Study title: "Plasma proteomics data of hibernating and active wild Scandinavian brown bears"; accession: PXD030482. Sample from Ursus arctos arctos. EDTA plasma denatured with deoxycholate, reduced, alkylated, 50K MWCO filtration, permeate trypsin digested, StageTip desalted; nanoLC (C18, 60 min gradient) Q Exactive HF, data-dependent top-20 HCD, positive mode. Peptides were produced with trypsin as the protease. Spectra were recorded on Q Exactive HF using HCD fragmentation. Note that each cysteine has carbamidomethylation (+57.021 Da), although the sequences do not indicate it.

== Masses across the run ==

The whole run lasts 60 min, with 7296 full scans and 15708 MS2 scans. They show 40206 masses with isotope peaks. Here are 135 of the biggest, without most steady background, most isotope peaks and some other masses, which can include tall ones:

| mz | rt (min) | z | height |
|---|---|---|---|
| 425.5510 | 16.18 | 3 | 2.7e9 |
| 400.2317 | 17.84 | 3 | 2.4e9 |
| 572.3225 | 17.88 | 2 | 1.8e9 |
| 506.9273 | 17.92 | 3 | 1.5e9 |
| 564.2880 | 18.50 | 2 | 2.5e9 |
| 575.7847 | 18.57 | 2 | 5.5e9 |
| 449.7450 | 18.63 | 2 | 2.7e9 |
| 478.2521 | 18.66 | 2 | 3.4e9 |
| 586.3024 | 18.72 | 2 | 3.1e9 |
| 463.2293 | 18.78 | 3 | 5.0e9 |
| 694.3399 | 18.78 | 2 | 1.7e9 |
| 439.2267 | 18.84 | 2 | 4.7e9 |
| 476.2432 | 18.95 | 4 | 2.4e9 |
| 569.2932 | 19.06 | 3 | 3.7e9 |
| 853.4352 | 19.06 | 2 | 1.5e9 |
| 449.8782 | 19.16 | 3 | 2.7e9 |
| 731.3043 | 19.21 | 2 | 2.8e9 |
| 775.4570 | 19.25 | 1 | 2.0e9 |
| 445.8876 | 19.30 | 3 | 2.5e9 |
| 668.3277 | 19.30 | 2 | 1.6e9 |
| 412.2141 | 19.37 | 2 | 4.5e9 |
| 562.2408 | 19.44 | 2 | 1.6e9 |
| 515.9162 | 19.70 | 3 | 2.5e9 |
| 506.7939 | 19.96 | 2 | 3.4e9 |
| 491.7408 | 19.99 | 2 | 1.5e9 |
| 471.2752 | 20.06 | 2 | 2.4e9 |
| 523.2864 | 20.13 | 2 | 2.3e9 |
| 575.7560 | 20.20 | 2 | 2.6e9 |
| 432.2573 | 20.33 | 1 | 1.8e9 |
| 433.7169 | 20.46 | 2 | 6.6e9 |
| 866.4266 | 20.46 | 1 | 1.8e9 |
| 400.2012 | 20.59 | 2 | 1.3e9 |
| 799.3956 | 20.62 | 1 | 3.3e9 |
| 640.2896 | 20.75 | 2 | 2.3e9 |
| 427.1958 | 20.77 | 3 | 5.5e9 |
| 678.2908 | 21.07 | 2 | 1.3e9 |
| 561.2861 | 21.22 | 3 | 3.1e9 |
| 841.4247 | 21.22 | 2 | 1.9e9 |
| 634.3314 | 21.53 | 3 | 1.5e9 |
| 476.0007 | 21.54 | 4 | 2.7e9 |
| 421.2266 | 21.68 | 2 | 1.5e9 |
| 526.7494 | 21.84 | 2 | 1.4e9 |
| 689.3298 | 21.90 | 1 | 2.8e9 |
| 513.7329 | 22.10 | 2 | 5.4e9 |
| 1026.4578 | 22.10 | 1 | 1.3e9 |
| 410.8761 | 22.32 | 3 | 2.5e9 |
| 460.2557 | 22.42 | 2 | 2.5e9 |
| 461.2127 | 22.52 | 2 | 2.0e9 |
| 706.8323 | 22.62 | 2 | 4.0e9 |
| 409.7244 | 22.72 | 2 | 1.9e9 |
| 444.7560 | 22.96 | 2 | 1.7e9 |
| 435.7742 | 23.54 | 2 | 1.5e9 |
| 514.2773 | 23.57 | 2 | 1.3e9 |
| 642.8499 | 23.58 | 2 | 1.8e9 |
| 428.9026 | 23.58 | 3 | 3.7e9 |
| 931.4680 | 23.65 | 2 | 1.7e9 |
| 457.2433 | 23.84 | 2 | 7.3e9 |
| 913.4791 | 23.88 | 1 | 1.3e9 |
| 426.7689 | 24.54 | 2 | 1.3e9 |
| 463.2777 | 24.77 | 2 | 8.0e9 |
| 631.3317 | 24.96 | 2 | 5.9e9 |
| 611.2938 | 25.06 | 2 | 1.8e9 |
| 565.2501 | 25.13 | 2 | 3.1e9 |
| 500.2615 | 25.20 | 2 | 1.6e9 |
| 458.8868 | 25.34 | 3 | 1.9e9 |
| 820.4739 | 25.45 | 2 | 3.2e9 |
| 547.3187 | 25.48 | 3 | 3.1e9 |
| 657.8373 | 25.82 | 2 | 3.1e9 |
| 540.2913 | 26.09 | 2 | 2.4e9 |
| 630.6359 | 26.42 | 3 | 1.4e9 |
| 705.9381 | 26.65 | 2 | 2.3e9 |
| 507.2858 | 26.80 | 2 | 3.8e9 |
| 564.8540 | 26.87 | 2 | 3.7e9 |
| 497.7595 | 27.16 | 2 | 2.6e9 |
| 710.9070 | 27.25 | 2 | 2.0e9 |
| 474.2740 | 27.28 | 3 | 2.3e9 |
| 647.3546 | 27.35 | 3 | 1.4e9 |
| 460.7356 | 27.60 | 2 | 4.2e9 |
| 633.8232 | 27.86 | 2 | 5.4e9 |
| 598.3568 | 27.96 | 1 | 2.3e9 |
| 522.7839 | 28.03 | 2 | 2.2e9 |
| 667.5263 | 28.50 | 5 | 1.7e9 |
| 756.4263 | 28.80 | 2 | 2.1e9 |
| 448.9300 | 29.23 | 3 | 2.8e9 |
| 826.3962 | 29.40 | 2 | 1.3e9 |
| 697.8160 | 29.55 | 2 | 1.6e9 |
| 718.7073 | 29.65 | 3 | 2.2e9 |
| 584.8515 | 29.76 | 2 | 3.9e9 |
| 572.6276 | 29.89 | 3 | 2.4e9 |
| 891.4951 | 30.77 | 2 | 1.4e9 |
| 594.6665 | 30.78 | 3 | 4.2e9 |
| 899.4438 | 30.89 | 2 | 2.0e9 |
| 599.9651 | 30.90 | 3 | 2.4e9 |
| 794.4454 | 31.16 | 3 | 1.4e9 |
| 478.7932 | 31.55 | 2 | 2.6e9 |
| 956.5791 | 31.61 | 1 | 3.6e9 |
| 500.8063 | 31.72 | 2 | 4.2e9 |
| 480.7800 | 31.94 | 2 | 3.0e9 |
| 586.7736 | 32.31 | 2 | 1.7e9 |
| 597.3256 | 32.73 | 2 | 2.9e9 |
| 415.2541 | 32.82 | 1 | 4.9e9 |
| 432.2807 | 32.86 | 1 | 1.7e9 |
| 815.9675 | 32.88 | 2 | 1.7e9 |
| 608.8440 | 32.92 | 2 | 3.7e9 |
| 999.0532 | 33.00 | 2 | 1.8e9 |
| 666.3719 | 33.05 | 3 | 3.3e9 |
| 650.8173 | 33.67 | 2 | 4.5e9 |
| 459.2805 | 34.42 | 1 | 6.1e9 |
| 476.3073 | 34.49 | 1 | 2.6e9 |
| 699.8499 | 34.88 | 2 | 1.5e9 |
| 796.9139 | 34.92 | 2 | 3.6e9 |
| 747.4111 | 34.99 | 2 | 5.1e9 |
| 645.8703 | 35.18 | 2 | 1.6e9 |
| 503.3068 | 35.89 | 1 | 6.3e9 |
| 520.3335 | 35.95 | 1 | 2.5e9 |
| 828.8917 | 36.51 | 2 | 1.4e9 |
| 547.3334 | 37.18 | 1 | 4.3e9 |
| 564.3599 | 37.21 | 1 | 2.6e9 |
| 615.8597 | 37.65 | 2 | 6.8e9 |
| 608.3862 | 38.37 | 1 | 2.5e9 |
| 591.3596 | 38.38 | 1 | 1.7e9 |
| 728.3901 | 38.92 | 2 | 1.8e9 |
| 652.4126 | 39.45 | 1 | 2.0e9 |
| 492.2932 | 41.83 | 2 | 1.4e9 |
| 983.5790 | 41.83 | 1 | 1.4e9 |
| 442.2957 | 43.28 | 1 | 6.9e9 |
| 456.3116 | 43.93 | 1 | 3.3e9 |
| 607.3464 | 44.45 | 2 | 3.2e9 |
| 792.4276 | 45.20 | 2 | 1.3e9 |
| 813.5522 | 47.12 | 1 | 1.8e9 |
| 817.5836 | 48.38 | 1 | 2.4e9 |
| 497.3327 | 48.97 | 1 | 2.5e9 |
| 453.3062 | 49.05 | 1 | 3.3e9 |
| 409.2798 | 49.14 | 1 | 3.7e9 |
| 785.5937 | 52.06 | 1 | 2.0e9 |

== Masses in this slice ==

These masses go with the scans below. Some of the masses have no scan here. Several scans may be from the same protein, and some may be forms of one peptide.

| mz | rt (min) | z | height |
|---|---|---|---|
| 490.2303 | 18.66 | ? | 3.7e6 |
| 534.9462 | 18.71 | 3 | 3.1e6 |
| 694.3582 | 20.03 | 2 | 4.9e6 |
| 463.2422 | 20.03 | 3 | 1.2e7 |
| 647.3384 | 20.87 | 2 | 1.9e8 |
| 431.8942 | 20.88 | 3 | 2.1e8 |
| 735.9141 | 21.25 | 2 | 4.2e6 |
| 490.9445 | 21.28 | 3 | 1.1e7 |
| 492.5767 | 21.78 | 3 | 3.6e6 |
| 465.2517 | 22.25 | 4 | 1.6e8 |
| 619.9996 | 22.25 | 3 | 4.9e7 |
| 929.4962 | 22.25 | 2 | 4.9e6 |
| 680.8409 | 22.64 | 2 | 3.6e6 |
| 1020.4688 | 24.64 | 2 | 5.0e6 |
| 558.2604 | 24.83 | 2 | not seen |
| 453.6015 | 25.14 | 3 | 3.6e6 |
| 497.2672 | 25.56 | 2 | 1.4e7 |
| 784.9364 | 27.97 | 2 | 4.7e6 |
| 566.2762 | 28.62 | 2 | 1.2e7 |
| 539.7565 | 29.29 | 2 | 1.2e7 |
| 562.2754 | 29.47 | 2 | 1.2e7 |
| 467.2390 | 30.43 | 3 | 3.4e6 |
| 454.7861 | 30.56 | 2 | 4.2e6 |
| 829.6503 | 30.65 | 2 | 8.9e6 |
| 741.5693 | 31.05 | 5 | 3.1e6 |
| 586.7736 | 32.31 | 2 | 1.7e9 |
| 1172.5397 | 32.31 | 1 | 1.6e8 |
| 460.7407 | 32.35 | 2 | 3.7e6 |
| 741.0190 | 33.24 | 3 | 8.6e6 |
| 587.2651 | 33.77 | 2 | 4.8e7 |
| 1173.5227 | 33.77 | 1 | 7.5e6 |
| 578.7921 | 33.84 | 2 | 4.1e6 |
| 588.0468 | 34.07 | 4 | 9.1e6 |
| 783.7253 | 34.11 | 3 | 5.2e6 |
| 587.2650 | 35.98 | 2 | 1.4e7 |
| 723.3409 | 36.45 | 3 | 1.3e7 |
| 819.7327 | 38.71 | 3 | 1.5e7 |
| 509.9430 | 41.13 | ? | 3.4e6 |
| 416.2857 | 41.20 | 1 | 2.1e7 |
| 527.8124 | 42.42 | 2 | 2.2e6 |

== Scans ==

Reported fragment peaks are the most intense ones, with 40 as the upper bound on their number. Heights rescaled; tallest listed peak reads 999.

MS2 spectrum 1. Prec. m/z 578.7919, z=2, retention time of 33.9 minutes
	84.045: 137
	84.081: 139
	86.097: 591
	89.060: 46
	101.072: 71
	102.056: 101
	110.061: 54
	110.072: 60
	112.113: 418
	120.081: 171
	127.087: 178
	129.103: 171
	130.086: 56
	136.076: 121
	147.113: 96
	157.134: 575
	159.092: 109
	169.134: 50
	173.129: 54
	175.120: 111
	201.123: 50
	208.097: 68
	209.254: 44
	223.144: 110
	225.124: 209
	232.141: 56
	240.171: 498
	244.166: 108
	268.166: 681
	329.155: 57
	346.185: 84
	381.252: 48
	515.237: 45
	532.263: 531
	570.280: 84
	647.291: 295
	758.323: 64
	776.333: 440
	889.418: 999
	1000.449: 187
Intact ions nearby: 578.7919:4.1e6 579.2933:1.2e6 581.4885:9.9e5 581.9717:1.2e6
Ion assignments: y1 +R at 175.120, y2 +G at 232.141, y3 +N at 346.185, y4 +W at 532.263, y5 +D at 647.291, y6 +E at 776.333, y7 +L at 889.418, b2 +(+26.02)-IQ at 268.166, b3 +L at 381.252, y3-NH3 at 329.155, y4-NH3 at 515.237, y6-H2O at 758.323, y8-NH3 at 1000.449, a1 at 112.113, a2 at 240.171, parent-NH3^2 at 570.280, E-H2O immonium at 84.045, L/I immonium at 86.097, Q immonium at 101.072, E immonium at 102.056, W immonium at 159.092
ID: (+26.02)-IQLEDWNGR
Reliability: fairly confident, 90%
From: Fibrinogen gamma chain (FGG, A0A452RFM3, Ursus americanus)

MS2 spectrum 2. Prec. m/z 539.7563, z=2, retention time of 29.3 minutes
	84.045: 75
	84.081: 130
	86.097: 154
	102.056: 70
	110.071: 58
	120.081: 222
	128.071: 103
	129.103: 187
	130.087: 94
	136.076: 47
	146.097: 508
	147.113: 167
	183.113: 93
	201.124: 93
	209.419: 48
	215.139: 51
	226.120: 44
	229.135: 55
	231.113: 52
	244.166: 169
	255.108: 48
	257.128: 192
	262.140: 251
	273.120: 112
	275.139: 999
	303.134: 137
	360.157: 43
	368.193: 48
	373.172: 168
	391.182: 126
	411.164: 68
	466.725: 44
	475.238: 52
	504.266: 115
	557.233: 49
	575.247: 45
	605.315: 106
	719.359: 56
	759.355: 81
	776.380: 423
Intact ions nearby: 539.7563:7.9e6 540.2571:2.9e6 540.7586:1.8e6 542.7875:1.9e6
Ion assignments: y1 +K at 147.113, y2 +D at 262.140, y3 +E at 391.182, y4 +L at 504.266, y5 +T at 605.315, y6 +N at 719.359, y7 +G at 776.380, b2 +(+26.02)-EF at 303.134, b3 +G at 360.157, b5 +NT at 575.247, y1-H2O at 129.103, y1-NH3 at 130.087, y3-H2O at 373.172, y7-NH3 at 759.355, b5-H2O at 557.233, a1 at 128.071, a2 at 275.139, int TL at 215.139, int GNT-H2O at 255.108, int GNT at 273.120, E-H2O immonium at 84.045, K-NH3 immonium at 84.081, L/I immonium at 86.097, E immonium at 102.056, F immonium at 120.081
ID: (+26.02)-EFGNTLEDK
Reliability: fairly confident, 90%
From: Apolipoprotein C-I (APOC1, P0DPH6, Ursus maritimus)

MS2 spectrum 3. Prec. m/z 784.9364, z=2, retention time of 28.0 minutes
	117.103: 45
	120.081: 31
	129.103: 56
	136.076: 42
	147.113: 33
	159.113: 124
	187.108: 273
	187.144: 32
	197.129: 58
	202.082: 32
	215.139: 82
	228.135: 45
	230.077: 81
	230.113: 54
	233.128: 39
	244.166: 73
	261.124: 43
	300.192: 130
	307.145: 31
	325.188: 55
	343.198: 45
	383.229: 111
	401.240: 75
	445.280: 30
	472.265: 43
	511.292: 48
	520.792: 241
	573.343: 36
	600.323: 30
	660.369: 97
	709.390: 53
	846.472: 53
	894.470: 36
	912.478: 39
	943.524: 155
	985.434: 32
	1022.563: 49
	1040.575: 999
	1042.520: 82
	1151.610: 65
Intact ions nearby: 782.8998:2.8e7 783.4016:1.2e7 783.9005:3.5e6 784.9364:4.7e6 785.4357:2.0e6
Ion assignments: y1 +K at 147.113, y4 +LGQ at 445.280, y6 +GA at 573.343, y7 +S at 660.369, y9 +SV at 846.472, y10 +P at 943.524, y10^2 at 472.265, y11 +P at 1040.575, y11^2 at 520.792, b2 +SV at 187.108, b3 +L at 300.192, b4 +T at 401.240, y1-H2O at 129.103, y11-H2O at 1022.563, y12-NH3 at 1151.610, b4-H2O at 383.229, b5-H2O at 511.292, a2 at 159.113, int LT-CO at 187.144, int LT-H2O at 197.129, int LT at 215.139, int TQ at 230.113, int LTQ-H2O at 325.188, int LTQ at 343.198
ID: SVLTQPPSVSGALGQK
Reliability: confident, 99%
From: Ig-like domain-containing protein (A0A452QHI1, Ursus americanus)

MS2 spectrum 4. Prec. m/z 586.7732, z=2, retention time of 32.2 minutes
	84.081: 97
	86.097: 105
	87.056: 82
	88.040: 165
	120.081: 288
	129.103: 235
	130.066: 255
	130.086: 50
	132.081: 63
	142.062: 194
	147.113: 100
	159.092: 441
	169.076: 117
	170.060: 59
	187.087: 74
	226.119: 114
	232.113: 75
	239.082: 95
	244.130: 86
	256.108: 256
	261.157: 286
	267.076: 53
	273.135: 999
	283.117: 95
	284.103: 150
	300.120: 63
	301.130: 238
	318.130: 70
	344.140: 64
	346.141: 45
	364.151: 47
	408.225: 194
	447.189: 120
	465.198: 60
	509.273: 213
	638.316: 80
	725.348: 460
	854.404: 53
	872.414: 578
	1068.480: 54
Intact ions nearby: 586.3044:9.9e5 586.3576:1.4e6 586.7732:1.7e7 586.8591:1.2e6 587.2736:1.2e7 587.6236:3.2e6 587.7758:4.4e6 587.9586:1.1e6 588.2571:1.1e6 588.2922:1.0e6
Ion assignments: y1 +K at 147.113, y2 +N at 261.157, y3 +F at 408.225, y4 +T at 509.273, y5 +E at 638.316, y6 +S at 725.348, y7 +F at 872.414, b2 +NW at 301.130, y1-H2O at 129.103, y1-NH3 at 130.086, y2-NH3 at 244.130, y7-H2O at 854.404, b2-H2O at 283.117, b2-NH3 at 284.103, a1 at 87.056, a2 at 273.135, int SET-H2O at 300.120, int SET at 318.130, int FSE-H2O at 346.141, int FSE at 364.151, int FSET at 465.198, K-NH3 immonium at 84.081, F immonium at 120.081, W immonium at 159.092
ID: NWFSETFNK
Reliability: confident, 99%
From: Apolipoprotein C-I (APOC1, P0DPH6, Ursus maritimus)

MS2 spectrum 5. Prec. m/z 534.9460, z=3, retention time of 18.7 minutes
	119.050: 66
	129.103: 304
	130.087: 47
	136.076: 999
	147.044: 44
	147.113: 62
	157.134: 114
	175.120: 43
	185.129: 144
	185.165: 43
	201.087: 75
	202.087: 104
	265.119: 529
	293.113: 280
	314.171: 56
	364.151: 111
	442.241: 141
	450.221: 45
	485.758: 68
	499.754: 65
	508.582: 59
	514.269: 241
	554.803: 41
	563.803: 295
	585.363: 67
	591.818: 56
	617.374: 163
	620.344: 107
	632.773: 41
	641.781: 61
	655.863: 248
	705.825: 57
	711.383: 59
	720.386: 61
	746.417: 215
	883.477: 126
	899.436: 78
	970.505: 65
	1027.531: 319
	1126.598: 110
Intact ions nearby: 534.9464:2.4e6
Ion assignments: none
ID: unidentified

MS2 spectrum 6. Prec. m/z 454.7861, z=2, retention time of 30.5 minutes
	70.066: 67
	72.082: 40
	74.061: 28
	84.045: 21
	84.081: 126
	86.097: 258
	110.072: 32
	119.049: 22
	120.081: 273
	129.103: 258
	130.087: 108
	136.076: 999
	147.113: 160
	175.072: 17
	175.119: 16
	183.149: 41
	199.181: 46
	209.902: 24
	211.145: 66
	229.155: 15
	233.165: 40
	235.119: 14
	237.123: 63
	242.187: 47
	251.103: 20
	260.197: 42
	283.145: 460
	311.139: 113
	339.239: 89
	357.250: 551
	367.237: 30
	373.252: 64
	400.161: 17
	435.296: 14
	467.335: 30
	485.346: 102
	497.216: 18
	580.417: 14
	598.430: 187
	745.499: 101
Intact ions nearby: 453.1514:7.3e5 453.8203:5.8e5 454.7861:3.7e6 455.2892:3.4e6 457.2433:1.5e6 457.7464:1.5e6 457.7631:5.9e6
Ion assignments: y1 +K at 147.113, y2 +L at 260.197, y3 +P at 357.250, y4 +K at 485.346, y5 +L at 598.430, y6 +F at 745.499, y6^2 at 373.252, b2 +YF at 311.139, y1-H2O at 129.103, y1-NH3 at 130.087, y2-H2O at 242.187, y3-H2O at 339.239, y4-H2O at 467.335, a2 at 283.145, int PL-CO at 183.149, int PL at 211.145, P immonium at 70.066, K-NH3 immonium at 84.081, L/I immonium at 86.097, F immonium at 120.081, Y immonium at 136.076
ID: YFLKPLK
Reliability: confident, 99%
From: Fibrinogen gamma chain (FGG, A0A452RFM3, Ursus americanus)

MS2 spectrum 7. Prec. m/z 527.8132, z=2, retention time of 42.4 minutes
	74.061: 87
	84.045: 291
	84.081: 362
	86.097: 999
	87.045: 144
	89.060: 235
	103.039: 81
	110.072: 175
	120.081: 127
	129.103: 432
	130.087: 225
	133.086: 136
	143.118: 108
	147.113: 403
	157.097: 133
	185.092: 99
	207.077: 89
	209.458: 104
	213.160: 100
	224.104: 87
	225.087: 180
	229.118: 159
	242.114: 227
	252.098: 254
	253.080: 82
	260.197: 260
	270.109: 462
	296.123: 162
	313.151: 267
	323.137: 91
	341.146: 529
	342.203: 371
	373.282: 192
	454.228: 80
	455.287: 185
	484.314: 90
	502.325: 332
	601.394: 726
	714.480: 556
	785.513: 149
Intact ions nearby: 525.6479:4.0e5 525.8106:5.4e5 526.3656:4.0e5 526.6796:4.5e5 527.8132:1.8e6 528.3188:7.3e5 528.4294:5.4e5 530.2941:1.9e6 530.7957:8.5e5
Ion assignments: none
ID: none found

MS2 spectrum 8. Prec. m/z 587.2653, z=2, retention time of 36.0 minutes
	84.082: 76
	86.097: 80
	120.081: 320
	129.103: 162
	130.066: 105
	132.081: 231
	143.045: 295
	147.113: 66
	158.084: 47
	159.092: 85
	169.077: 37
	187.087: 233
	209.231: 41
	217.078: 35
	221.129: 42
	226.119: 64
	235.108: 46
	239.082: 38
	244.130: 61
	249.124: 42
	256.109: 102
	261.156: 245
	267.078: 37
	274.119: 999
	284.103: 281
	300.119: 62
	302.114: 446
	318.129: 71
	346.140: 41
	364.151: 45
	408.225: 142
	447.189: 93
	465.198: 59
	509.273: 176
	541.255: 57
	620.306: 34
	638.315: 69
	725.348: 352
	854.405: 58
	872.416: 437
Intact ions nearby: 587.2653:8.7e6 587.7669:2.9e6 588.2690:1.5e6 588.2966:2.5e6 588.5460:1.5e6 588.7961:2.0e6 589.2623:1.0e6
Relative to scan 4, this peptide measures about 0.98 Da heavier. The peaks in common include that scan's y1, y2, y3, y4, y5, y6 and y7. Shifted by that mass: scan 4's b2 to 302.114.
Ion assignments: y1 +K at 147.113, y2 +N at 261.156, y3 +F at 408.225, y4 +T at 509.273, y5 +E at 638.315, y6 +S at 725.348, y7 +F at 872.416, b2 +N(+0.98)W at 302.114, y1-H2O at 129.103, y2-NH3 at 244.130, y5-H2O at 620.306, y7-H2O at 854.405, b2-H2O at 284.103, a2 at 274.119, int TF-CO at 221.129, int FS at 235.108, int TF at 249.124, int SET-H2O at 300.119, int SET at 318.129, int FSE-H2O at 346.140, int FSE at 364.151, int FSET at 465.198, K-NH3 immonium at 84.082, F immonium at 120.081, W immonium at 159.092
ID: N(+0.98)WFSETFNK
Reliability: confident, 98%
From: Apolipoprotein C-I (APOC1, P0DPH6, Ursus maritimus)

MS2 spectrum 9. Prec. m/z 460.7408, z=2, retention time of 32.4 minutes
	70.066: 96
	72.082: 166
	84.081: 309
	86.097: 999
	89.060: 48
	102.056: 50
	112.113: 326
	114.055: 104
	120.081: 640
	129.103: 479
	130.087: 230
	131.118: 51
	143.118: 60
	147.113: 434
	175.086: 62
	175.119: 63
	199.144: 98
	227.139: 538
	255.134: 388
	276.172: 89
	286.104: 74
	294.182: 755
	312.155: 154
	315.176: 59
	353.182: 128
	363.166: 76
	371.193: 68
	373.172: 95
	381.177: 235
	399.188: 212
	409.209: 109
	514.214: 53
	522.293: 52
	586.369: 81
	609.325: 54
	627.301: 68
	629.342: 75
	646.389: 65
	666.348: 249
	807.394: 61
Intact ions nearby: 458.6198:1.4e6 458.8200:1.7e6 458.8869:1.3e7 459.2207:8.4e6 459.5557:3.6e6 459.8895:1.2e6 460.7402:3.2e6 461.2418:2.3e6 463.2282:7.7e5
Ion assignments: y1 +K at 147.113, y2 +F at 294.182, y3 +D at 409.209, y4 +L at 522.293, y5 +S at 609.325, y6 +G at 666.348, b2 +(+26.02)-LD at 255.134, b3 +G at 312.155, b4 +S at 399.188, b6 +LD at 627.301, y1-H2O at 129.103, y1-NH3 at 130.087, y2-H2O at 276.172, b4-H2O at 381.177, a1 at 112.113, a2 at 227.139, a4 at 371.193, int DGSL at 373.172, K-NH3 immonium at 84.081, L/I immonium at 86.097, F immonium at 120.081
ID: (+26.02)-LDGSLDFK
Reliability: fairly confident, 90%
From: Fibrinogen gamma chain (FGG, A0A452RFM3, Ursus americanus)

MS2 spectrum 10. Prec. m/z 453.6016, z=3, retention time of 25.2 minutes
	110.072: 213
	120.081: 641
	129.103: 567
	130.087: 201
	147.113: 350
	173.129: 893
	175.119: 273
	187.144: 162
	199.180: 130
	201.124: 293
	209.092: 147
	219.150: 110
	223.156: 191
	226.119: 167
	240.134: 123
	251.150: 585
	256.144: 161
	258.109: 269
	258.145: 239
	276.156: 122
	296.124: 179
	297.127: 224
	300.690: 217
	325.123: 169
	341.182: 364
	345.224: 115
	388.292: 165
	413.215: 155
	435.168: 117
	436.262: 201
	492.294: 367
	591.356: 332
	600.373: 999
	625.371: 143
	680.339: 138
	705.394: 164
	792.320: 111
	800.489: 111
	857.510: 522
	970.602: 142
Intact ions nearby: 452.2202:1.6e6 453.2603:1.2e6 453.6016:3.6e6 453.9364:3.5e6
Ion assignments: y1 +K at 147.113, y3 +KL at 388.292, y5 +PD at 600.373, y5^2 at 300.690, y7 +SI at 800.489, y8 +G at 857.510, y9 +L at 970.602, b2 +IS at 201.124, y1-H2O at 129.103, y1-NH3 at 130.087, a2 at 173.129, int LGS-H2O at 240.134, int LGS at 258.145, int PDK at 341.182
ID: ISSTLGSIPDKLK
Reliability: confident, 99%
From: Apolipoprotein C-I (APOC1, P0DPH6, Ursus maritimus)

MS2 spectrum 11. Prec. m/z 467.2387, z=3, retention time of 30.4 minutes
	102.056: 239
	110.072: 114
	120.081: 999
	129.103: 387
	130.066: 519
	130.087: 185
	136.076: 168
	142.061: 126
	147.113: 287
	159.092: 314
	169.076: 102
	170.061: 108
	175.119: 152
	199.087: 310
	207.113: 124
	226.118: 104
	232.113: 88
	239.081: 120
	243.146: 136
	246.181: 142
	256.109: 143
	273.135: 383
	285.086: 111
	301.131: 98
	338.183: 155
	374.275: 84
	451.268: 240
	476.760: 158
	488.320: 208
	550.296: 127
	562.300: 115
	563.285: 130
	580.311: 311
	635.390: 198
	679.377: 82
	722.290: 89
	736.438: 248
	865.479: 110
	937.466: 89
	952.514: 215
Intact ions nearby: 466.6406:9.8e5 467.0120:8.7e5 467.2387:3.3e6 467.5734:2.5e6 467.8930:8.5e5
Against scan 4, this peptide measures about 227.16 Da heavier. Shared peaks include that scan's b2 and y1. Shifted by that mass: scan 4's y2 to 488.320 (y4 here), y3 to 635.390 (y5 here), y4 to 736.438 (y6 here), y5 to 865.479 (y7 here), y6 to 952.514 (y8 here).
Ion assignments: y1 +K at 147.113, y2 +V at 246.181, y3 +K at 374.275, y4 +N at 488.320, y5 +F at 635.390, y6 +T at 736.438, y7 +E at 865.479, y8 +S at 952.514, y8^2 at 476.760, y9^2 +F at 550.296, b2 +NW at 301.131, y1-H2O at 129.103, y1-NH3 at 130.087, a2 at 273.135, int NK at 243.146, E immonium at 102.056, F immonium at 120.081, W immonium at 159.092
ID: NWFSETFNKVK
Reliability: confident, 99%
From: Apolipoprotein C-I (APOC1, P0DPH6, Ursus maritimus)

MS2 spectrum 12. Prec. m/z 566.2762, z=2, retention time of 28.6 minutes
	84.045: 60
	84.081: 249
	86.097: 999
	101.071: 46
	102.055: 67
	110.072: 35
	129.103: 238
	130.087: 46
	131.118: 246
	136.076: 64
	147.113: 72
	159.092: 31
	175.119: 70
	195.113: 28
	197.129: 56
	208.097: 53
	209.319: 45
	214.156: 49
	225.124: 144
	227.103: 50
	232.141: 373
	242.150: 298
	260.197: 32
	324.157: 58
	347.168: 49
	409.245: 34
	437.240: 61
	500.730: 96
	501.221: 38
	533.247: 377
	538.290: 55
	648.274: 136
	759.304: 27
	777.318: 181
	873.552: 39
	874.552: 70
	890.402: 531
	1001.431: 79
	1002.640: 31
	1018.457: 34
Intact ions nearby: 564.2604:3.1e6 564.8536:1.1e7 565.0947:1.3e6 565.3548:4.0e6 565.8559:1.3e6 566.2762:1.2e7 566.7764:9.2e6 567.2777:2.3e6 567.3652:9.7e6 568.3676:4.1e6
Ion assignments: y1 +R at 175.119, y2 +G at 232.141, y3 +N(+0.98) at 347.168, y4 +W at 533.247, y5 +D at 648.274, y6 +E at 777.318, y7 +L at 890.402, y8 +Q at 1018.457, b2 +IQ at 242.150, y6-H2O at 759.304, y8-NH3 at 1001.431, y8-H2O^2 at 500.730, y8-NH3^2 at 501.221, b2-NH3 at 225.124, a2 at 214.156, E-H2O immonium at 84.045, L/I immonium at 86.097, Q immonium at 101.071, E immonium at 102.055, W immonium at 159.092
ID: IQLEDWN(+0.98)GR
Reliability: confident, 99%
From: Fibrinogen gamma chain (FGG, A0A452RFM3, Ursus americanus)

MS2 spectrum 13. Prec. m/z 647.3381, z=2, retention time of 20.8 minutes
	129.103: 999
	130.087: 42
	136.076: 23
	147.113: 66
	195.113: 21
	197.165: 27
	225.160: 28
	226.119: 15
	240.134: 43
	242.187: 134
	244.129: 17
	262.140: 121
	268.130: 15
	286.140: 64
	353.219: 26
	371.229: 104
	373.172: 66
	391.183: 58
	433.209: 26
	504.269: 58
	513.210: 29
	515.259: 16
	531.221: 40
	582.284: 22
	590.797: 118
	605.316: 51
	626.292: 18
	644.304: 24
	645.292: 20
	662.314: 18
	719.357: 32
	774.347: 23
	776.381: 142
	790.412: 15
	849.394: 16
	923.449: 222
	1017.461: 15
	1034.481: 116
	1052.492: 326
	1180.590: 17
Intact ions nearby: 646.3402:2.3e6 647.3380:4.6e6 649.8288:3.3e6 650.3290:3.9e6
Relative to scan 2, the neutral mass is about 215.16 Da heavier. Recurring here: scan 2's y1, y2, y3, y4, y5, y6 and y7. Moved by the same mass: that scan's b5 to 790.412 (b7 here).
Ion assignments: y1 +K at 147.113, y2 +D at 262.140, y3 +E at 391.183, y4 +L at 504.269, y5 +T at 605.316, y6 +N at 719.357, y7 +G at 776.381, y8 +F at 923.449, y9 +E at 1052.492, y10 +K at 1180.590, y10^2 at 590.797, b2 +LK at 242.187, b3 +E at 371.229, b7 at 790.412, y1-H2O at 129.103, y1-NH3 at 130.087, y2-H2O at 244.129, y3-H2O at 373.172, y9-H2O at 1034.481, y10-NH3^2 at 582.284, b2-NH3 at 225.160, b3-H2O at 353.219
ID: LKEFGNTLEDK
Reliability: confident, 99%
From: Apolipoprotein C-I (APOC1, P0DPH6, Ursus maritimus)

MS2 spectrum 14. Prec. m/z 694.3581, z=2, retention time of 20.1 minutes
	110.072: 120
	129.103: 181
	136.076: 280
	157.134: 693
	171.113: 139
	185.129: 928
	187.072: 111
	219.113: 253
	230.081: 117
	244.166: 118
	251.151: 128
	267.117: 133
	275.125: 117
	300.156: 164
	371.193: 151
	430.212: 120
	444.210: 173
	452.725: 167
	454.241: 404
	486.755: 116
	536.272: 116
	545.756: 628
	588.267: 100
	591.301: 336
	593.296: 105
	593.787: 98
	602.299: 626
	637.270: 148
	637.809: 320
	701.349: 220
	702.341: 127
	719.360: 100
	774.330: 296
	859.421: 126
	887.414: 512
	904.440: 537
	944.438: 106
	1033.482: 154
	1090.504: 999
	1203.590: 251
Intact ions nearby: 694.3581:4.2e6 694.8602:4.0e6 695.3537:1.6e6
Ion assignments: y5 at 454.241, y6 +H at 591.301, y7 +Q at 719.360, y9 +GQ at 904.440, y9^2 at 452.725, y10 +E at 1033.482, y11 +G at 1090.504, y11^2 at 545.756, y12 +I at 1203.590, y12^2 at 602.299, b2 +LA at 185.129, b10^2 at 536.272, y9-NH3 at 887.414, y9-NH3^2 at 444.210, y12-H2O^2 at 593.296, y12-NH3^2 at 593.787, a2 at 157.134, int IG at 171.113, int GE at 187.072, int HL at 251.151, int HH at 275.125, int IGE at 300.156, int AIGE at 371.193, H immonium at 110.072
ID: LAIGEGQQHHLGGA
Reliability: confident, 99%
From: Fibrinogen gamma chain (FGG, A0A452RFM3, Ursus americanus)

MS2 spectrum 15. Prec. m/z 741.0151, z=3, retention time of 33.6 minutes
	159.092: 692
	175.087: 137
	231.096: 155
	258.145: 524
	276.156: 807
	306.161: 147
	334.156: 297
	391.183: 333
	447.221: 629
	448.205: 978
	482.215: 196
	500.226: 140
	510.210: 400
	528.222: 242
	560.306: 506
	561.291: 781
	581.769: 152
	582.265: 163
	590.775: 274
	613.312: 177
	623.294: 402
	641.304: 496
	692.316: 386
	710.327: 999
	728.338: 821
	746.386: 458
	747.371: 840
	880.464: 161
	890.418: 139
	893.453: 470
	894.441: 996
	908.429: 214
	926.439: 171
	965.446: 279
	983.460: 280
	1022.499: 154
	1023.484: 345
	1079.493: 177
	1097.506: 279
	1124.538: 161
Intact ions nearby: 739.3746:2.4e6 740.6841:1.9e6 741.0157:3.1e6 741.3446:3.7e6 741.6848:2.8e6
Ion assignments: y2 +EK at 276.156, y3 +N(+0.98) at 391.183, y4 +G at 448.205, y5 +L at 561.291, y6 +W at 747.371, y7 +F at 894.441, y8 +E at 1023.484, y9 +T at 1124.538, b5 at 528.222, b6 +L at 641.304, b7 +S at 728.338, b9 +PT at 926.439, b10 +G at 983.460, b11 +N at 1097.506, y2-H2O at 258.145, b5-H2O at 510.210, b6-H2O at 623.294, b7-H2O at 710.327, b9-H2O at 908.429, b10-H2O at 965.446, b11-H2O at 1079.493, b12-H2O^2 at 590.775, a5 at 500.226, a6 at 613.312, int TE at 231.096, int FW-CO at 306.161, int FW at 334.156, W immonium at 159.092
ID: EGFGHLSPTGNTEFWLGN(+0.98)EK
Reliability: fairly confident, 95%
From: Fibrinogen gamma chain (FGG, A0A452RFM3, Ursus americanus)

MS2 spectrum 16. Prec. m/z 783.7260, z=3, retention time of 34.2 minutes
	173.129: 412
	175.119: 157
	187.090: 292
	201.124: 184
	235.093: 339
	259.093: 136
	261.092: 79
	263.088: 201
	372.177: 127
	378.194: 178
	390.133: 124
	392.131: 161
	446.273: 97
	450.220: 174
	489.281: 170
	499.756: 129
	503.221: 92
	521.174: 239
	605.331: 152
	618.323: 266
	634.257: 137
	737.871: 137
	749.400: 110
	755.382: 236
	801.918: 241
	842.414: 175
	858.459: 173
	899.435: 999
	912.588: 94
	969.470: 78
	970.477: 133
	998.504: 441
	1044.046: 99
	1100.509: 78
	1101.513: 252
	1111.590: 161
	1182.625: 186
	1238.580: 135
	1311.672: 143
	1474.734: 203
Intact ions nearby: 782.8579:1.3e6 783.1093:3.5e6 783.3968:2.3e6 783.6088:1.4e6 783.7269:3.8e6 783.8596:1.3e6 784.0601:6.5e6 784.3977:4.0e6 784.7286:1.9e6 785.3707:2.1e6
Ion assignments: y1 +R at 175.119, y4 +SNI at 489.281, y5 +E at 618.323, y6 +H at 755.382, y6^2 at 378.194, y7 +S at 842.414, y8 +G at 899.435, y8^2 at 450.220, y9 +V at 998.504, y9^2 at 499.756, y10 +L at 1111.590, y11 +A at 1182.625, y12 +E at 1311.672, y13 +Y at 1474.734, y13^2 at 737.871, y14^2 +K at 801.918, y15^2 +I at 858.459, y18^2 +EEI at 1044.046, b2 +MM at 263.088, b3 +E at 392.131, b4 +E at 521.174, b5 +I at 634.257, b10 at 1238.580, a2 at 235.093, int EE at 259.093, int ME at 261.092, int EEI at 372.177, int MEE at 390.133, int MEEI at 503.221
ID: MMEEIIKYEALVGSHESNIR
Reliability: confident, 99%
From: Fibrinogen gamma chain (FGG, A0A452RFM3, Ursus americanus)

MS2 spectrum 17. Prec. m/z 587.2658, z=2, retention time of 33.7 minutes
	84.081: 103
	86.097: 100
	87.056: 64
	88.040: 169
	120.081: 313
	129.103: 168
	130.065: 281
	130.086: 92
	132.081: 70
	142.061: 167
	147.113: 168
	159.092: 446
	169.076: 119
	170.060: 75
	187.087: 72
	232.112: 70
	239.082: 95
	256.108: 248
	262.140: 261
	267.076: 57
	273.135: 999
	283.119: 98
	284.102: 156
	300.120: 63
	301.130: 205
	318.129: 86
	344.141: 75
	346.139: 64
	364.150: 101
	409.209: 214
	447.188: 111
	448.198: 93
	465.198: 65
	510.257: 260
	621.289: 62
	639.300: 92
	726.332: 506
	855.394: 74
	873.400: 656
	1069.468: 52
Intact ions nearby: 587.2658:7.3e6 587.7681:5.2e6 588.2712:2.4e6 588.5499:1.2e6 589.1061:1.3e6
Compared with scan 4, this peptide measures about 0.99 Da heavier. The peaks in common include scan 4's b2 and y1. Moved by the same mass: that scan's y2 to 262.140, y3 to 409.209, y4 to 510.257, y5 to 639.300, y6 to 726.332.
Ion assignments: y1 +K at 147.113, y2 +N(+0.98) at 262.140, y3 +F at 409.209, y4 +T at 510.257, y5 +E at 639.300, y6 +S at 726.332, y7 +F at 873.400, b2 +NW at 301.130, b3 +F at 448.198, y1-H2O at 129.103, y1-NH3 at 130.086, y5-H2O at 621.289, y7-H2O at 855.394, b2-H2O at 283.119, b2-NH3 at 284.102, a1 at 87.056, a2 at 273.135, int SET-H2O at 300.120, int SET at 318.129, int FSE-H2O at 346.139, int FSE at 364.150, int FSET at 465.198, K-NH3 immonium at 84.081, F immonium at 120.081, W immonium at 159.092
ID: NWFSETFN(+0.98)K
Reliability: confident, 99%
From: Apolipoprotein C-I (APOC1, P0DPH6, Ursus maritimus)

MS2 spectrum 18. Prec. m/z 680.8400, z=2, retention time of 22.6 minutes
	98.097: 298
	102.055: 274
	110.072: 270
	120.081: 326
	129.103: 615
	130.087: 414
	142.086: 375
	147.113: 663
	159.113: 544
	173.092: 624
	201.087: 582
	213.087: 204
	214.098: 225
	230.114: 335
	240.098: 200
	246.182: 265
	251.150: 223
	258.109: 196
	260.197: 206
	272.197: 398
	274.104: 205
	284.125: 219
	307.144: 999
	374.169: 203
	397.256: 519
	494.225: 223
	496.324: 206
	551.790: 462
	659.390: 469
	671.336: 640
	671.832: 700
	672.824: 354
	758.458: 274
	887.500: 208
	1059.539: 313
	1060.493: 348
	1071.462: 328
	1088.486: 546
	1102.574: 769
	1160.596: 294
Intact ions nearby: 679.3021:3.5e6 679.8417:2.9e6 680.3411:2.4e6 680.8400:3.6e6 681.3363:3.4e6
Ion assignments: y1 +K at 147.113, y2 +L at 260.197, y3 +H at 397.256, y4 +V at 496.324, y5 +Y at 659.390, y6 +V at 758.458, y7 +E at 887.500, y9 +GD at 1059.539, y10 +T at 1160.596, b2 +AE at 201.087, y1-H2O at 129.103, y1-NH3 at 130.087, b3-H2O at 284.125, a2 at 173.092, parent-H2O^2 at 671.832, int TGD at 274.104, E immonium at 102.055, H immonium at 110.072
ID: AETGDEVYVHLK
Reliability: confident, 99%
From: ferroxidase (CP, A0A452QU26, Ursus americanus)

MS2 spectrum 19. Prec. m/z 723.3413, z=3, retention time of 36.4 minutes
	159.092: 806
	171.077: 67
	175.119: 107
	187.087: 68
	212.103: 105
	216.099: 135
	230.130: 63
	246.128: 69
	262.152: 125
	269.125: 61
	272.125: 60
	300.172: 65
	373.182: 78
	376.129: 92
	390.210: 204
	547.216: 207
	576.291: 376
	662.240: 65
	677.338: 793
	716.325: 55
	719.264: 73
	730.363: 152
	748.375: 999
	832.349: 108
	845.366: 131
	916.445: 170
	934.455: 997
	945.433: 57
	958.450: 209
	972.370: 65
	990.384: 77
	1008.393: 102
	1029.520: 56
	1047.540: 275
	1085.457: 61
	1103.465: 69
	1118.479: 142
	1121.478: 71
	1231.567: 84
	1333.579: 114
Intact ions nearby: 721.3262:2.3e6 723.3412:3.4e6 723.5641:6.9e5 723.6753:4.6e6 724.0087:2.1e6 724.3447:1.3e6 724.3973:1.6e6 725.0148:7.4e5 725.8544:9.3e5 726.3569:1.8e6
Ion assignments: y1 +R at 175.119, y2 +S at 262.152, y3 +Q at 390.210, y4 +W at 576.291, y5 +T at 677.338, y6 +A at 748.375, y7 +W at 934.455, y8 +I at 1047.540, b10 at 1008.393, b11 +I at 1121.478, y3-NH3 at 373.182, y6-H2O at 730.363, y7-H2O at 916.445, y8-H2O at 1029.520, b2-H2O at 171.077, b3-H2O at 272.125, b10-H2O at 990.384, b11-H2O at 1103.465, int PN at 212.103, int QS at 216.099, int PNG at 269.125, int IW at 300.172, int PNGYD at 547.216, int PNGYDN(+0.98) at 662.240, W immonium at 159.092
ID: TSTPNGYDN(+0.98)GIIWATWQSR
Reliability: tentative, 50%
Other contenders: TSTPN(+0.98)GYDNGIIWATWQSR - tentative, 45%
The site of the modification is ambiguous.
From: Fibrinogen gamma chain (FGG, A0A452RFM3, Ursus americanus)

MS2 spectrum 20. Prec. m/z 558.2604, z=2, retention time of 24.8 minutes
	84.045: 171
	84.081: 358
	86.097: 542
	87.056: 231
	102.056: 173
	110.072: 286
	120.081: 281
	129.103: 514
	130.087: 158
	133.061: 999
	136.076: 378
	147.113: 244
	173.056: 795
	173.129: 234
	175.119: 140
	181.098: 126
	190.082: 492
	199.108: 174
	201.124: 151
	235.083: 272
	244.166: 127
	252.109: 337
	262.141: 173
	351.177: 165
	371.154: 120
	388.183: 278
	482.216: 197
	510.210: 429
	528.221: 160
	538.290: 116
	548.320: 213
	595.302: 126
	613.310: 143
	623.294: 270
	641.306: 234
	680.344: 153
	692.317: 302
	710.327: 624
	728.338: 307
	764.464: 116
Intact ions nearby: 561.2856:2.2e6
Against scan 15, this peptide measures about 1105.52 Da lighter. The peaks in common include that scan's b5, b6 and b7.
Ion assignments: y1 +N at 133.061, y2 +G at 190.082, y4 +PT at 388.183, b5 at 528.221, b6 +L at 641.306, b7 +S at 728.338, y2-NH3 at 173.056, y4-NH3 at 371.154, b5-H2O at 510.210, b6-H2O at 623.294, b7-H2O at 710.327, a1 at 102.056, a6 at 613.310, int LS-CO at 173.129, int PT-H2O at 181.098, int PT at 199.108, int LS at 201.124, E-H2O immonium at 84.045, L/I immonium at 86.097, N immonium at 87.056, H immonium at 110.072, F immonium at 120.081
ID: EGFGHLSPTGN
Reliability: confident, 99%
From: Fibrinogen gamma chain (FGG, A0A452RFM3, Ursus americanus)

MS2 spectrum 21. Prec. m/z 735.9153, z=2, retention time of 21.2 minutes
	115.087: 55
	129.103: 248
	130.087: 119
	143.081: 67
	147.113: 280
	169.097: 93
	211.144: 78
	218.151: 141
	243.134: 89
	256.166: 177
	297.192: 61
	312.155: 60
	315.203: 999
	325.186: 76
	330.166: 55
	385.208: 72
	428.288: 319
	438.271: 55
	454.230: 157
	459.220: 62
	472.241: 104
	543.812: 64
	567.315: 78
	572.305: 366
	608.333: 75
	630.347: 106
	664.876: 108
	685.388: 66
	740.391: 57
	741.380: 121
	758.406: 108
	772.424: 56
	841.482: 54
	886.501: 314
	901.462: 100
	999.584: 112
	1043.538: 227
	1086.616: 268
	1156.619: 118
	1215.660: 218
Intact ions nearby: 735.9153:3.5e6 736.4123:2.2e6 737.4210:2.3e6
Ion assignments: y1 +K at 147.113, y2 +A at 218.151, y3 +P at 315.203, y4 +I at 428.288, y6 +SD at 630.347, y7 +Q at 758.406, y8 +K at 886.501, y9 +I at 999.584, y10 +S at 1086.616, y10^2 at 543.812, y11 +E at 1215.660, y11^2 at 608.333, y12^2 +I at 664.876, b2 +AA at 143.081, b3 +I at 256.166, b4 +E at 385.208, b5 +S at 472.241, b8 +IKQ at 841.482, b10 +SD at 1043.538, b11 +I at 1156.619, y1-H2O at 129.103, y1-NH3 at 130.087, y3-H2O at 297.192, y7-H2O at 740.391, y7-NH3 at 741.380, b5-H2O at 454.230, b6-H2O at 567.315, a2 at 115.087, int PA at 169.097, int IP at 211.144, int IE at 243.134, int IES-H2O at 312.155, int IES at 330.166, int KQSD at 459.220
ID: AAIESIKQSDIPAK
Reliability: confident, 99%
From: Apolipoprotein C-I (APOC1, P0DPH6, Ursus maritimus)

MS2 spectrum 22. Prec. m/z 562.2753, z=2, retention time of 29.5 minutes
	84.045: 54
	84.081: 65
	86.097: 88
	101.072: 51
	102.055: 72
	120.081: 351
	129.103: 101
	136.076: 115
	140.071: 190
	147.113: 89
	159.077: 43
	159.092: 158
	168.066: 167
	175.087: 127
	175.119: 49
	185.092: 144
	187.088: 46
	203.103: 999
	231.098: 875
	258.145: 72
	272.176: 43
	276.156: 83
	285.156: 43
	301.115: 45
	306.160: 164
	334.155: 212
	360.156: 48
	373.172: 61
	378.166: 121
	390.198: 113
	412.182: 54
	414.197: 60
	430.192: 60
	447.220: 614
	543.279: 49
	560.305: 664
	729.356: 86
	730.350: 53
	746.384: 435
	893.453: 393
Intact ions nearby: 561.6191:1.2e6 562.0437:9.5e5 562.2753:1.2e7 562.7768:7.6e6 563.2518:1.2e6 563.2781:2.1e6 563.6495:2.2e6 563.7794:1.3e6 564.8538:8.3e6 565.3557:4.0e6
Ion assignments: y1 +K at 147.113, y2 +E at 276.156, y3 +N at 390.198, y4 +G at 447.220, y5 +L at 560.305, y6 +W at 746.384, y7 +F at 893.453, b2 +TE at 231.098, b3 +F at 378.166, y1-H2O at 129.103, y2-H2O at 258.145, y3-NH3 at 373.172, y4-NH3 at 430.192, y5-NH3 at 543.279, y6-NH3 at 729.356, b3-H2O at 360.156, a2 at 203.103, int LGN at 285.156, int GNE at 301.115, int FW-CO at 306.160, int FW at 334.155, int LGNE at 414.197, E-H2O immonium at 84.045, K-NH3 immonium at 84.081, L/I immonium at 86.097, E immonium at 102.055, F immonium at 120.081, W immonium at 159.092
ID: TEFWLGNEK
Reliability: confident, 99%
From: Fibrinogen gamma chain (FGG, A0A452RFM3, Ursus americanus)

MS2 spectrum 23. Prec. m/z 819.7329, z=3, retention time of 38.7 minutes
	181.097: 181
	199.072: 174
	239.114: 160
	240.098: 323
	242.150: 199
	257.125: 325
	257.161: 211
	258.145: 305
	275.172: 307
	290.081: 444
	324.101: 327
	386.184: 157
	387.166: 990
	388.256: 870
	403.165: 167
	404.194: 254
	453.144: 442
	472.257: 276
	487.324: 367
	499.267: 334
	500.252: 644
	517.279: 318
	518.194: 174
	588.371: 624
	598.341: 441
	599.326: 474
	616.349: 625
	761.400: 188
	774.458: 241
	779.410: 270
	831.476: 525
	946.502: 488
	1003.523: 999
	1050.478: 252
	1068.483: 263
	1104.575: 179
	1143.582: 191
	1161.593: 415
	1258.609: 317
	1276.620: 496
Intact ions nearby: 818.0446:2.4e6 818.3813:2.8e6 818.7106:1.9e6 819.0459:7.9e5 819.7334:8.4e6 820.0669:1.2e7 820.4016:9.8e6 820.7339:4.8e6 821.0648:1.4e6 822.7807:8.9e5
Ion assignments: y2 +QK at 275.172, y3 +L at 388.256, y4 +V at 487.324, y5 +T at 588.371, y6 +W at 774.458, y7 +G at 831.476, y8 +N(+0.98) at 946.502, y9 +G at 1003.523, y10 +T at 1104.575, y11 +G at 1161.593, y12 +D at 1276.620, b2 +QQ at 257.125, b3 +F at 404.194, b4 +L at 517.279, b5 +V at 616.349, b6 +Y at 779.410, b8 +CE at 1068.483, y2-H2O at 257.161, y2-NH3 at 258.145, y11-H2O at 1143.582, y12-H2O at 1258.609, b2-H2O at 239.114, b2-NH3 at 240.098, b3-H2O at 386.184, b3-NH3 at 387.166, b4-H2O at 499.267, b4-NH3 at 500.252, b5-H2O at 598.341, b5-NH3 at 599.326, b6-H2O at 761.400, b8-H2O at 1050.478, int LQ at 242.150, int CE at 290.081, int YC at 324.101, int CEI at 403.165, int YCE at 453.144, int CEID at 518.194
ID: QQFLVYCEIDGTGN(+0.98)GWTVLQK
Reliability: confident, 99%
From: Fibrinogen gamma chain (FGG, A0A452RFM3, Ursus americanus)

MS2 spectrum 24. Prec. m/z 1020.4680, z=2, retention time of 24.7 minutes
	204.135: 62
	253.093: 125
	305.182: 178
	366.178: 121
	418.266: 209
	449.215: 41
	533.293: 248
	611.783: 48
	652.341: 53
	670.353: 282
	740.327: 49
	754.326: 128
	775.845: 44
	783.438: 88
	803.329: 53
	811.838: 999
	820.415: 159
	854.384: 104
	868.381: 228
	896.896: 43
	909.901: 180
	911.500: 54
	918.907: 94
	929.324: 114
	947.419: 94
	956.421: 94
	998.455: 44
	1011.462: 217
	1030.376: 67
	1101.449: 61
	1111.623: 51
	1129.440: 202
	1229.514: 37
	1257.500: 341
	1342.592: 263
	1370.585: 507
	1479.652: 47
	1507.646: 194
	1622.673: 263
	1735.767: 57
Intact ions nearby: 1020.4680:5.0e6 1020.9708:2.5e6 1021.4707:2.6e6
Ion assignments: y2 +GK at 204.135, y3 +T at 305.182, y4 +I at 418.266, y5 +D at 533.293, y6 +H at 670.353, y7 +I at 783.438, y8 +Q at 911.500, y10 +TV at 1111.623, y14^2 at 820.415, b7 at 929.324, b8 +T at 1030.376, b9 +V at 1129.440, b10 +Q at 1257.500, b11 +I at 1370.585, b12 +H at 1507.646, b12^2 at 754.326, b13 +D at 1622.673, b13^2 at 811.838, b14 +I at 1735.767, b14^2 at 868.381, b15^2 +T at 918.907, b16^2 +G at 947.419, y6-H2O at 652.341, b13-NH3^2 at 803.329, b15-H2O^2 at 909.901, a9 at 1101.449, a11 at 1342.592, a12 at 1479.652, parent-H2O^2 at 1011.462, int HD at 253.093, int IHD at 366.178
ID: CQ(-17.03)EPCRDTVQIHDITGK
Reliability: leaning, 75%
From: Fibrinogen gamma chain (FGG, A0A452RFM3, Ursus americanus), if the peptide is right

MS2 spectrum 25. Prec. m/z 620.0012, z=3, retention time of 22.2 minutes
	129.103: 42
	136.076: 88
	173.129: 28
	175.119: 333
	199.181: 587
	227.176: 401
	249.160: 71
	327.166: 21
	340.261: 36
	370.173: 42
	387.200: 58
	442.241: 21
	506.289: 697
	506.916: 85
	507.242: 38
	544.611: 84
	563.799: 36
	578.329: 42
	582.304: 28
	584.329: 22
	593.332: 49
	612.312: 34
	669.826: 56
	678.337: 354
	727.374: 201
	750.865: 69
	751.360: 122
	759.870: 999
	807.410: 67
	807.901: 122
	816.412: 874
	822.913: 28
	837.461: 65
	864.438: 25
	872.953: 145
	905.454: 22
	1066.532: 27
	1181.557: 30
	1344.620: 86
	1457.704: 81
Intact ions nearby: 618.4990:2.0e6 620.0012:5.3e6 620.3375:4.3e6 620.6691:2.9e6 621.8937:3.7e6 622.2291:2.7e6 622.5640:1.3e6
Ion assignments: y1 +R at 175.119, y3 +PD at 387.200, y7 at 727.374, y8^2 +R at 442.241, y9^2 +K at 506.289, y10^2 +D at 563.799, y12^2 +DN at 678.337, y13^2 +Y at 759.870, y13^3 at 506.916, y14^2 +I at 816.412, y14^3 at 544.611, y15^2 +L at 872.953, y15^3 at 582.304, b2 +LL at 227.176, b3 +I at 340.261, y3-NH3 at 370.173, y6-H2O at 612.312, y12-NH3^2 at 669.826, y13-H2O^2 at 750.865, y13-NH3^2 at 751.360, y14-H2O^2 at 807.410, y14-NH3^2 at 807.901, y15-NH3^2 at 864.438, a2 at 199.181, Y immonium at 136.076
ID: LLIYDNDKRPSGVPDR
Reliability: confident, 99%
From: Ig-like domain-containing protein (A0A452QHI1, Ursus americanus)

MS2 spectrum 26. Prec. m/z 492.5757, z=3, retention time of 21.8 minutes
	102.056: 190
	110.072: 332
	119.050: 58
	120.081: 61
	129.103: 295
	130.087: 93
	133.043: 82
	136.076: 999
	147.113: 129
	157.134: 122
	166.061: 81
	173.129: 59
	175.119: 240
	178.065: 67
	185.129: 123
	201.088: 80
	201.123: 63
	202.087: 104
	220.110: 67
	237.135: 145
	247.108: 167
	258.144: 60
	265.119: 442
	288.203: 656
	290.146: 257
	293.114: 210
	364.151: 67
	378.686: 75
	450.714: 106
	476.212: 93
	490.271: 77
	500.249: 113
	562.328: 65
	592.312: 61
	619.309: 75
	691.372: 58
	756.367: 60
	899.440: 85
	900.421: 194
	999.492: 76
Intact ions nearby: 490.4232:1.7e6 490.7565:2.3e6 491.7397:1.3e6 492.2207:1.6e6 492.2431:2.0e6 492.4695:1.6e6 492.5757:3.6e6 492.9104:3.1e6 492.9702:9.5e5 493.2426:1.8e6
Ion assignments: y1 +R at 175.119, y2 +I at 288.203, y4 +SN(+0.98) at 490.271, y5 +E at 619.309, y6 +H at 756.367, y6^2 at 378.686, y8 +GS at 900.421, y8^2 at 450.714, y9 +V at 999.492, y9^2 at 500.249, y11^2 +AL at 592.312, b2 +YE at 293.114, b3 +A at 364.151, a2 at 265.119, int AL-CO at 157.134, int AL at 185.129, int EA at 201.088, E immonium at 102.056, H immonium at 110.072, Y immonium at 136.076
ID: YEALVGSHESN(+0.98)IR
Reliability: confident, 99%
From: Fibrinogen gamma chain (FGG, A0A452RFM3, Ursus americanus)

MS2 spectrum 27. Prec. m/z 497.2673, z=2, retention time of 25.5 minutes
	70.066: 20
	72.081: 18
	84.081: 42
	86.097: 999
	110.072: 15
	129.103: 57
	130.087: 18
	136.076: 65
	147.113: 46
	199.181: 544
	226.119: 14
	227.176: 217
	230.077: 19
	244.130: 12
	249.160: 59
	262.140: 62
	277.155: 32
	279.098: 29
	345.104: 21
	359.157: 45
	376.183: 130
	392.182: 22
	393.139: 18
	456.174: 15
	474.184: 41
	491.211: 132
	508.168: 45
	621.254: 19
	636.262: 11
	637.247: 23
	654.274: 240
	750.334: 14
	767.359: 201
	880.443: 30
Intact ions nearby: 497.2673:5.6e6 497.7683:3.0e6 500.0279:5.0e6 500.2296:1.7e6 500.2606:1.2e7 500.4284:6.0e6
Ion assignments: y1 +K at 147.113, y2 +D at 262.140, y3 +N at 376.183, y4 +D at 491.211, y5 +Y at 654.274, y6 +I at 767.359, y7 +L at 880.443, b2 +LL at 227.176, y1-H2O at 129.103, y1-NH3 at 130.087, y2-H2O at 244.130, y3-NH3 at 359.157, y4-NH3 at 474.184, y5-H2O at 636.262, y5-NH3 at 637.247, y6-NH3 at 750.334, a2 at 199.181, int DN at 230.077, int IY-CO at 249.160, int IY at 277.155, int YD at 279.098, int DND at 345.104, int IYD at 392.182, int YDN at 393.139, int YDND at 508.168, K-NH3 immonium at 84.081, L/I immonium at 86.097, Y immonium at 136.076
ID: LLIYDNDK
Reliability: confident, 99%
From: Ig-like domain-containing protein (A0A452QHI1, Ursus americanus)

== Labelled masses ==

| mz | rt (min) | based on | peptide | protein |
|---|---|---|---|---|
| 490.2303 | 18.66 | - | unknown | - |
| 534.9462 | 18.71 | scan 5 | unknown | - |
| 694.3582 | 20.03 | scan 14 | LAIGEGQQHHLGGA | FGG |
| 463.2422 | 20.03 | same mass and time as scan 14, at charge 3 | LAIGEGQQHHLGGA | FGG |
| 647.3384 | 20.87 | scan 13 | LKEFGNTLEDK | APOC1 |
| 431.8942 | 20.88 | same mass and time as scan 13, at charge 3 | LKEFGNTLEDK | APOC1 |
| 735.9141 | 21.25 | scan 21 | AAIESIKQSDIPAK | APOC1 |
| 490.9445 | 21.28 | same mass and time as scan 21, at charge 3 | AAIESIKQSDIPAK | APOC1 |
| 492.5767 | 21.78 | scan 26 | YEALVGSHESN(+0.98)IR | FGG |
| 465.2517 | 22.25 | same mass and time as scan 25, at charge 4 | LLIYDNDKRPSGVPDR | Ig-like domain-containing protein (A0A452QHI1) |
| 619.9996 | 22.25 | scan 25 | LLIYDNDKRPSGVPDR | Ig-like domain-containing protein (A0A452QHI1) |
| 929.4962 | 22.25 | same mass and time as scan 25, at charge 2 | LLIYDNDKRPSGVPDR | Ig-like domain-containing protein (A0A452QHI1) |
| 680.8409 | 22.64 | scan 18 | AETGDEVYVHLK | ferroxidase (A0A452QU26) |
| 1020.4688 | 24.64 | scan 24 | CQ(-17.03)EPCRDTVQIHDITGK (uncertain) | FGG, if the peptide is right |
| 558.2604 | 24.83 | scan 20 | EGFGHLSPTGN | FGG |
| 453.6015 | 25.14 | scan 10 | ISSTLGSIPDKLK | APOC1 |
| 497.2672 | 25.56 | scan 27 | LLIYDNDK | Ig-like domain-containing protein (A0A452QHI1) |
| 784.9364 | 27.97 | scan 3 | SVLTQPPSVSGALGQK | Ig-like domain-containing protein (A0A452QHI1) |
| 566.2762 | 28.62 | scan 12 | IQLEDWN(+0.98)GR | FGG |
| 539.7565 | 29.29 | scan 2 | (+26.02)-EFGNTLEDK | APOC1 |
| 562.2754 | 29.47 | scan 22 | TEFWLGNEK | FGG |
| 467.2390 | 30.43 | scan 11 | NWFSETFNKVK | APOC1 |
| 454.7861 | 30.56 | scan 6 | YFLKPLK | FGG |
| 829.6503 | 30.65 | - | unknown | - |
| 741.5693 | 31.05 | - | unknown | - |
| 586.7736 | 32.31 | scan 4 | NWFSETFNK | APOC1 |
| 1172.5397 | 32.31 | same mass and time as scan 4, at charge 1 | NWFSETFNK | APOC1 |
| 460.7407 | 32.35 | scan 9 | (+26.02)-LDGSLDFK | FGG |
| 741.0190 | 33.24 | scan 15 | EGFGHLSPTGNTEFWLGN(+0.98)EK | FGG |
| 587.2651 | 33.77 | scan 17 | NWFSETFN(+0.98)K | APOC1 |
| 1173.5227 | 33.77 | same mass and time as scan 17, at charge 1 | NWFSETFN(+0.98)K | APOC1 |
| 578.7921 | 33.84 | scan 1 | (+26.02)-IQLEDWNGR | FGG |
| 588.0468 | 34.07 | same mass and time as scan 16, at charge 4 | MMEEIIKYEALVGSHESNIR | FGG |
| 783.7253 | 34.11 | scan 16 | MMEEIIKYEALVGSHESNIR | FGG |
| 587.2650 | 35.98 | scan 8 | N(+0.98)WFSETFNK | APOC1 |
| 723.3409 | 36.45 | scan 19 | TSTPNGYDN(+0.98)GIIWATWQSR (site uncertain) | FGG |
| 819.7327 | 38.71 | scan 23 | QQFLVYCEIDGTGN(+0.98)GWTVLQK | FGG |
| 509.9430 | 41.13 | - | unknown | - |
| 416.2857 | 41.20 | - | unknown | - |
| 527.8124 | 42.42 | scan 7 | unknown | - |

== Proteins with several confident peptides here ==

- Scans 1, 6, 9, 12, 14, 15, 16, 19, 20, 22, 23 and 26: 11 peptides of Fibrinogen gamma chain (FGG, A0A452RFM3, Ursus americanus). These scans cover residues 115-134, 193-199, 202-222, 224-231, 239-258, 274-282, 383-401 and 418-431 of its 437 residues. Scan 24 may belong here too.
- Scans 2, 4, 8, 10, 11, 13, 17 and 21: 6 peptides of Apolipoprotein C-I (APOC1, P0DPH6, Ursus maritimus). These scans cover residues 30-51, 54-67 and 70-80 of its 88 residues.
- Scans 3, 25 and 27: 3 peptides of Ig-like domain-containing protein (A0A452QHI1, Ursus americanus). These scans cover residues 21-36 and 66-81 of its 153 residues.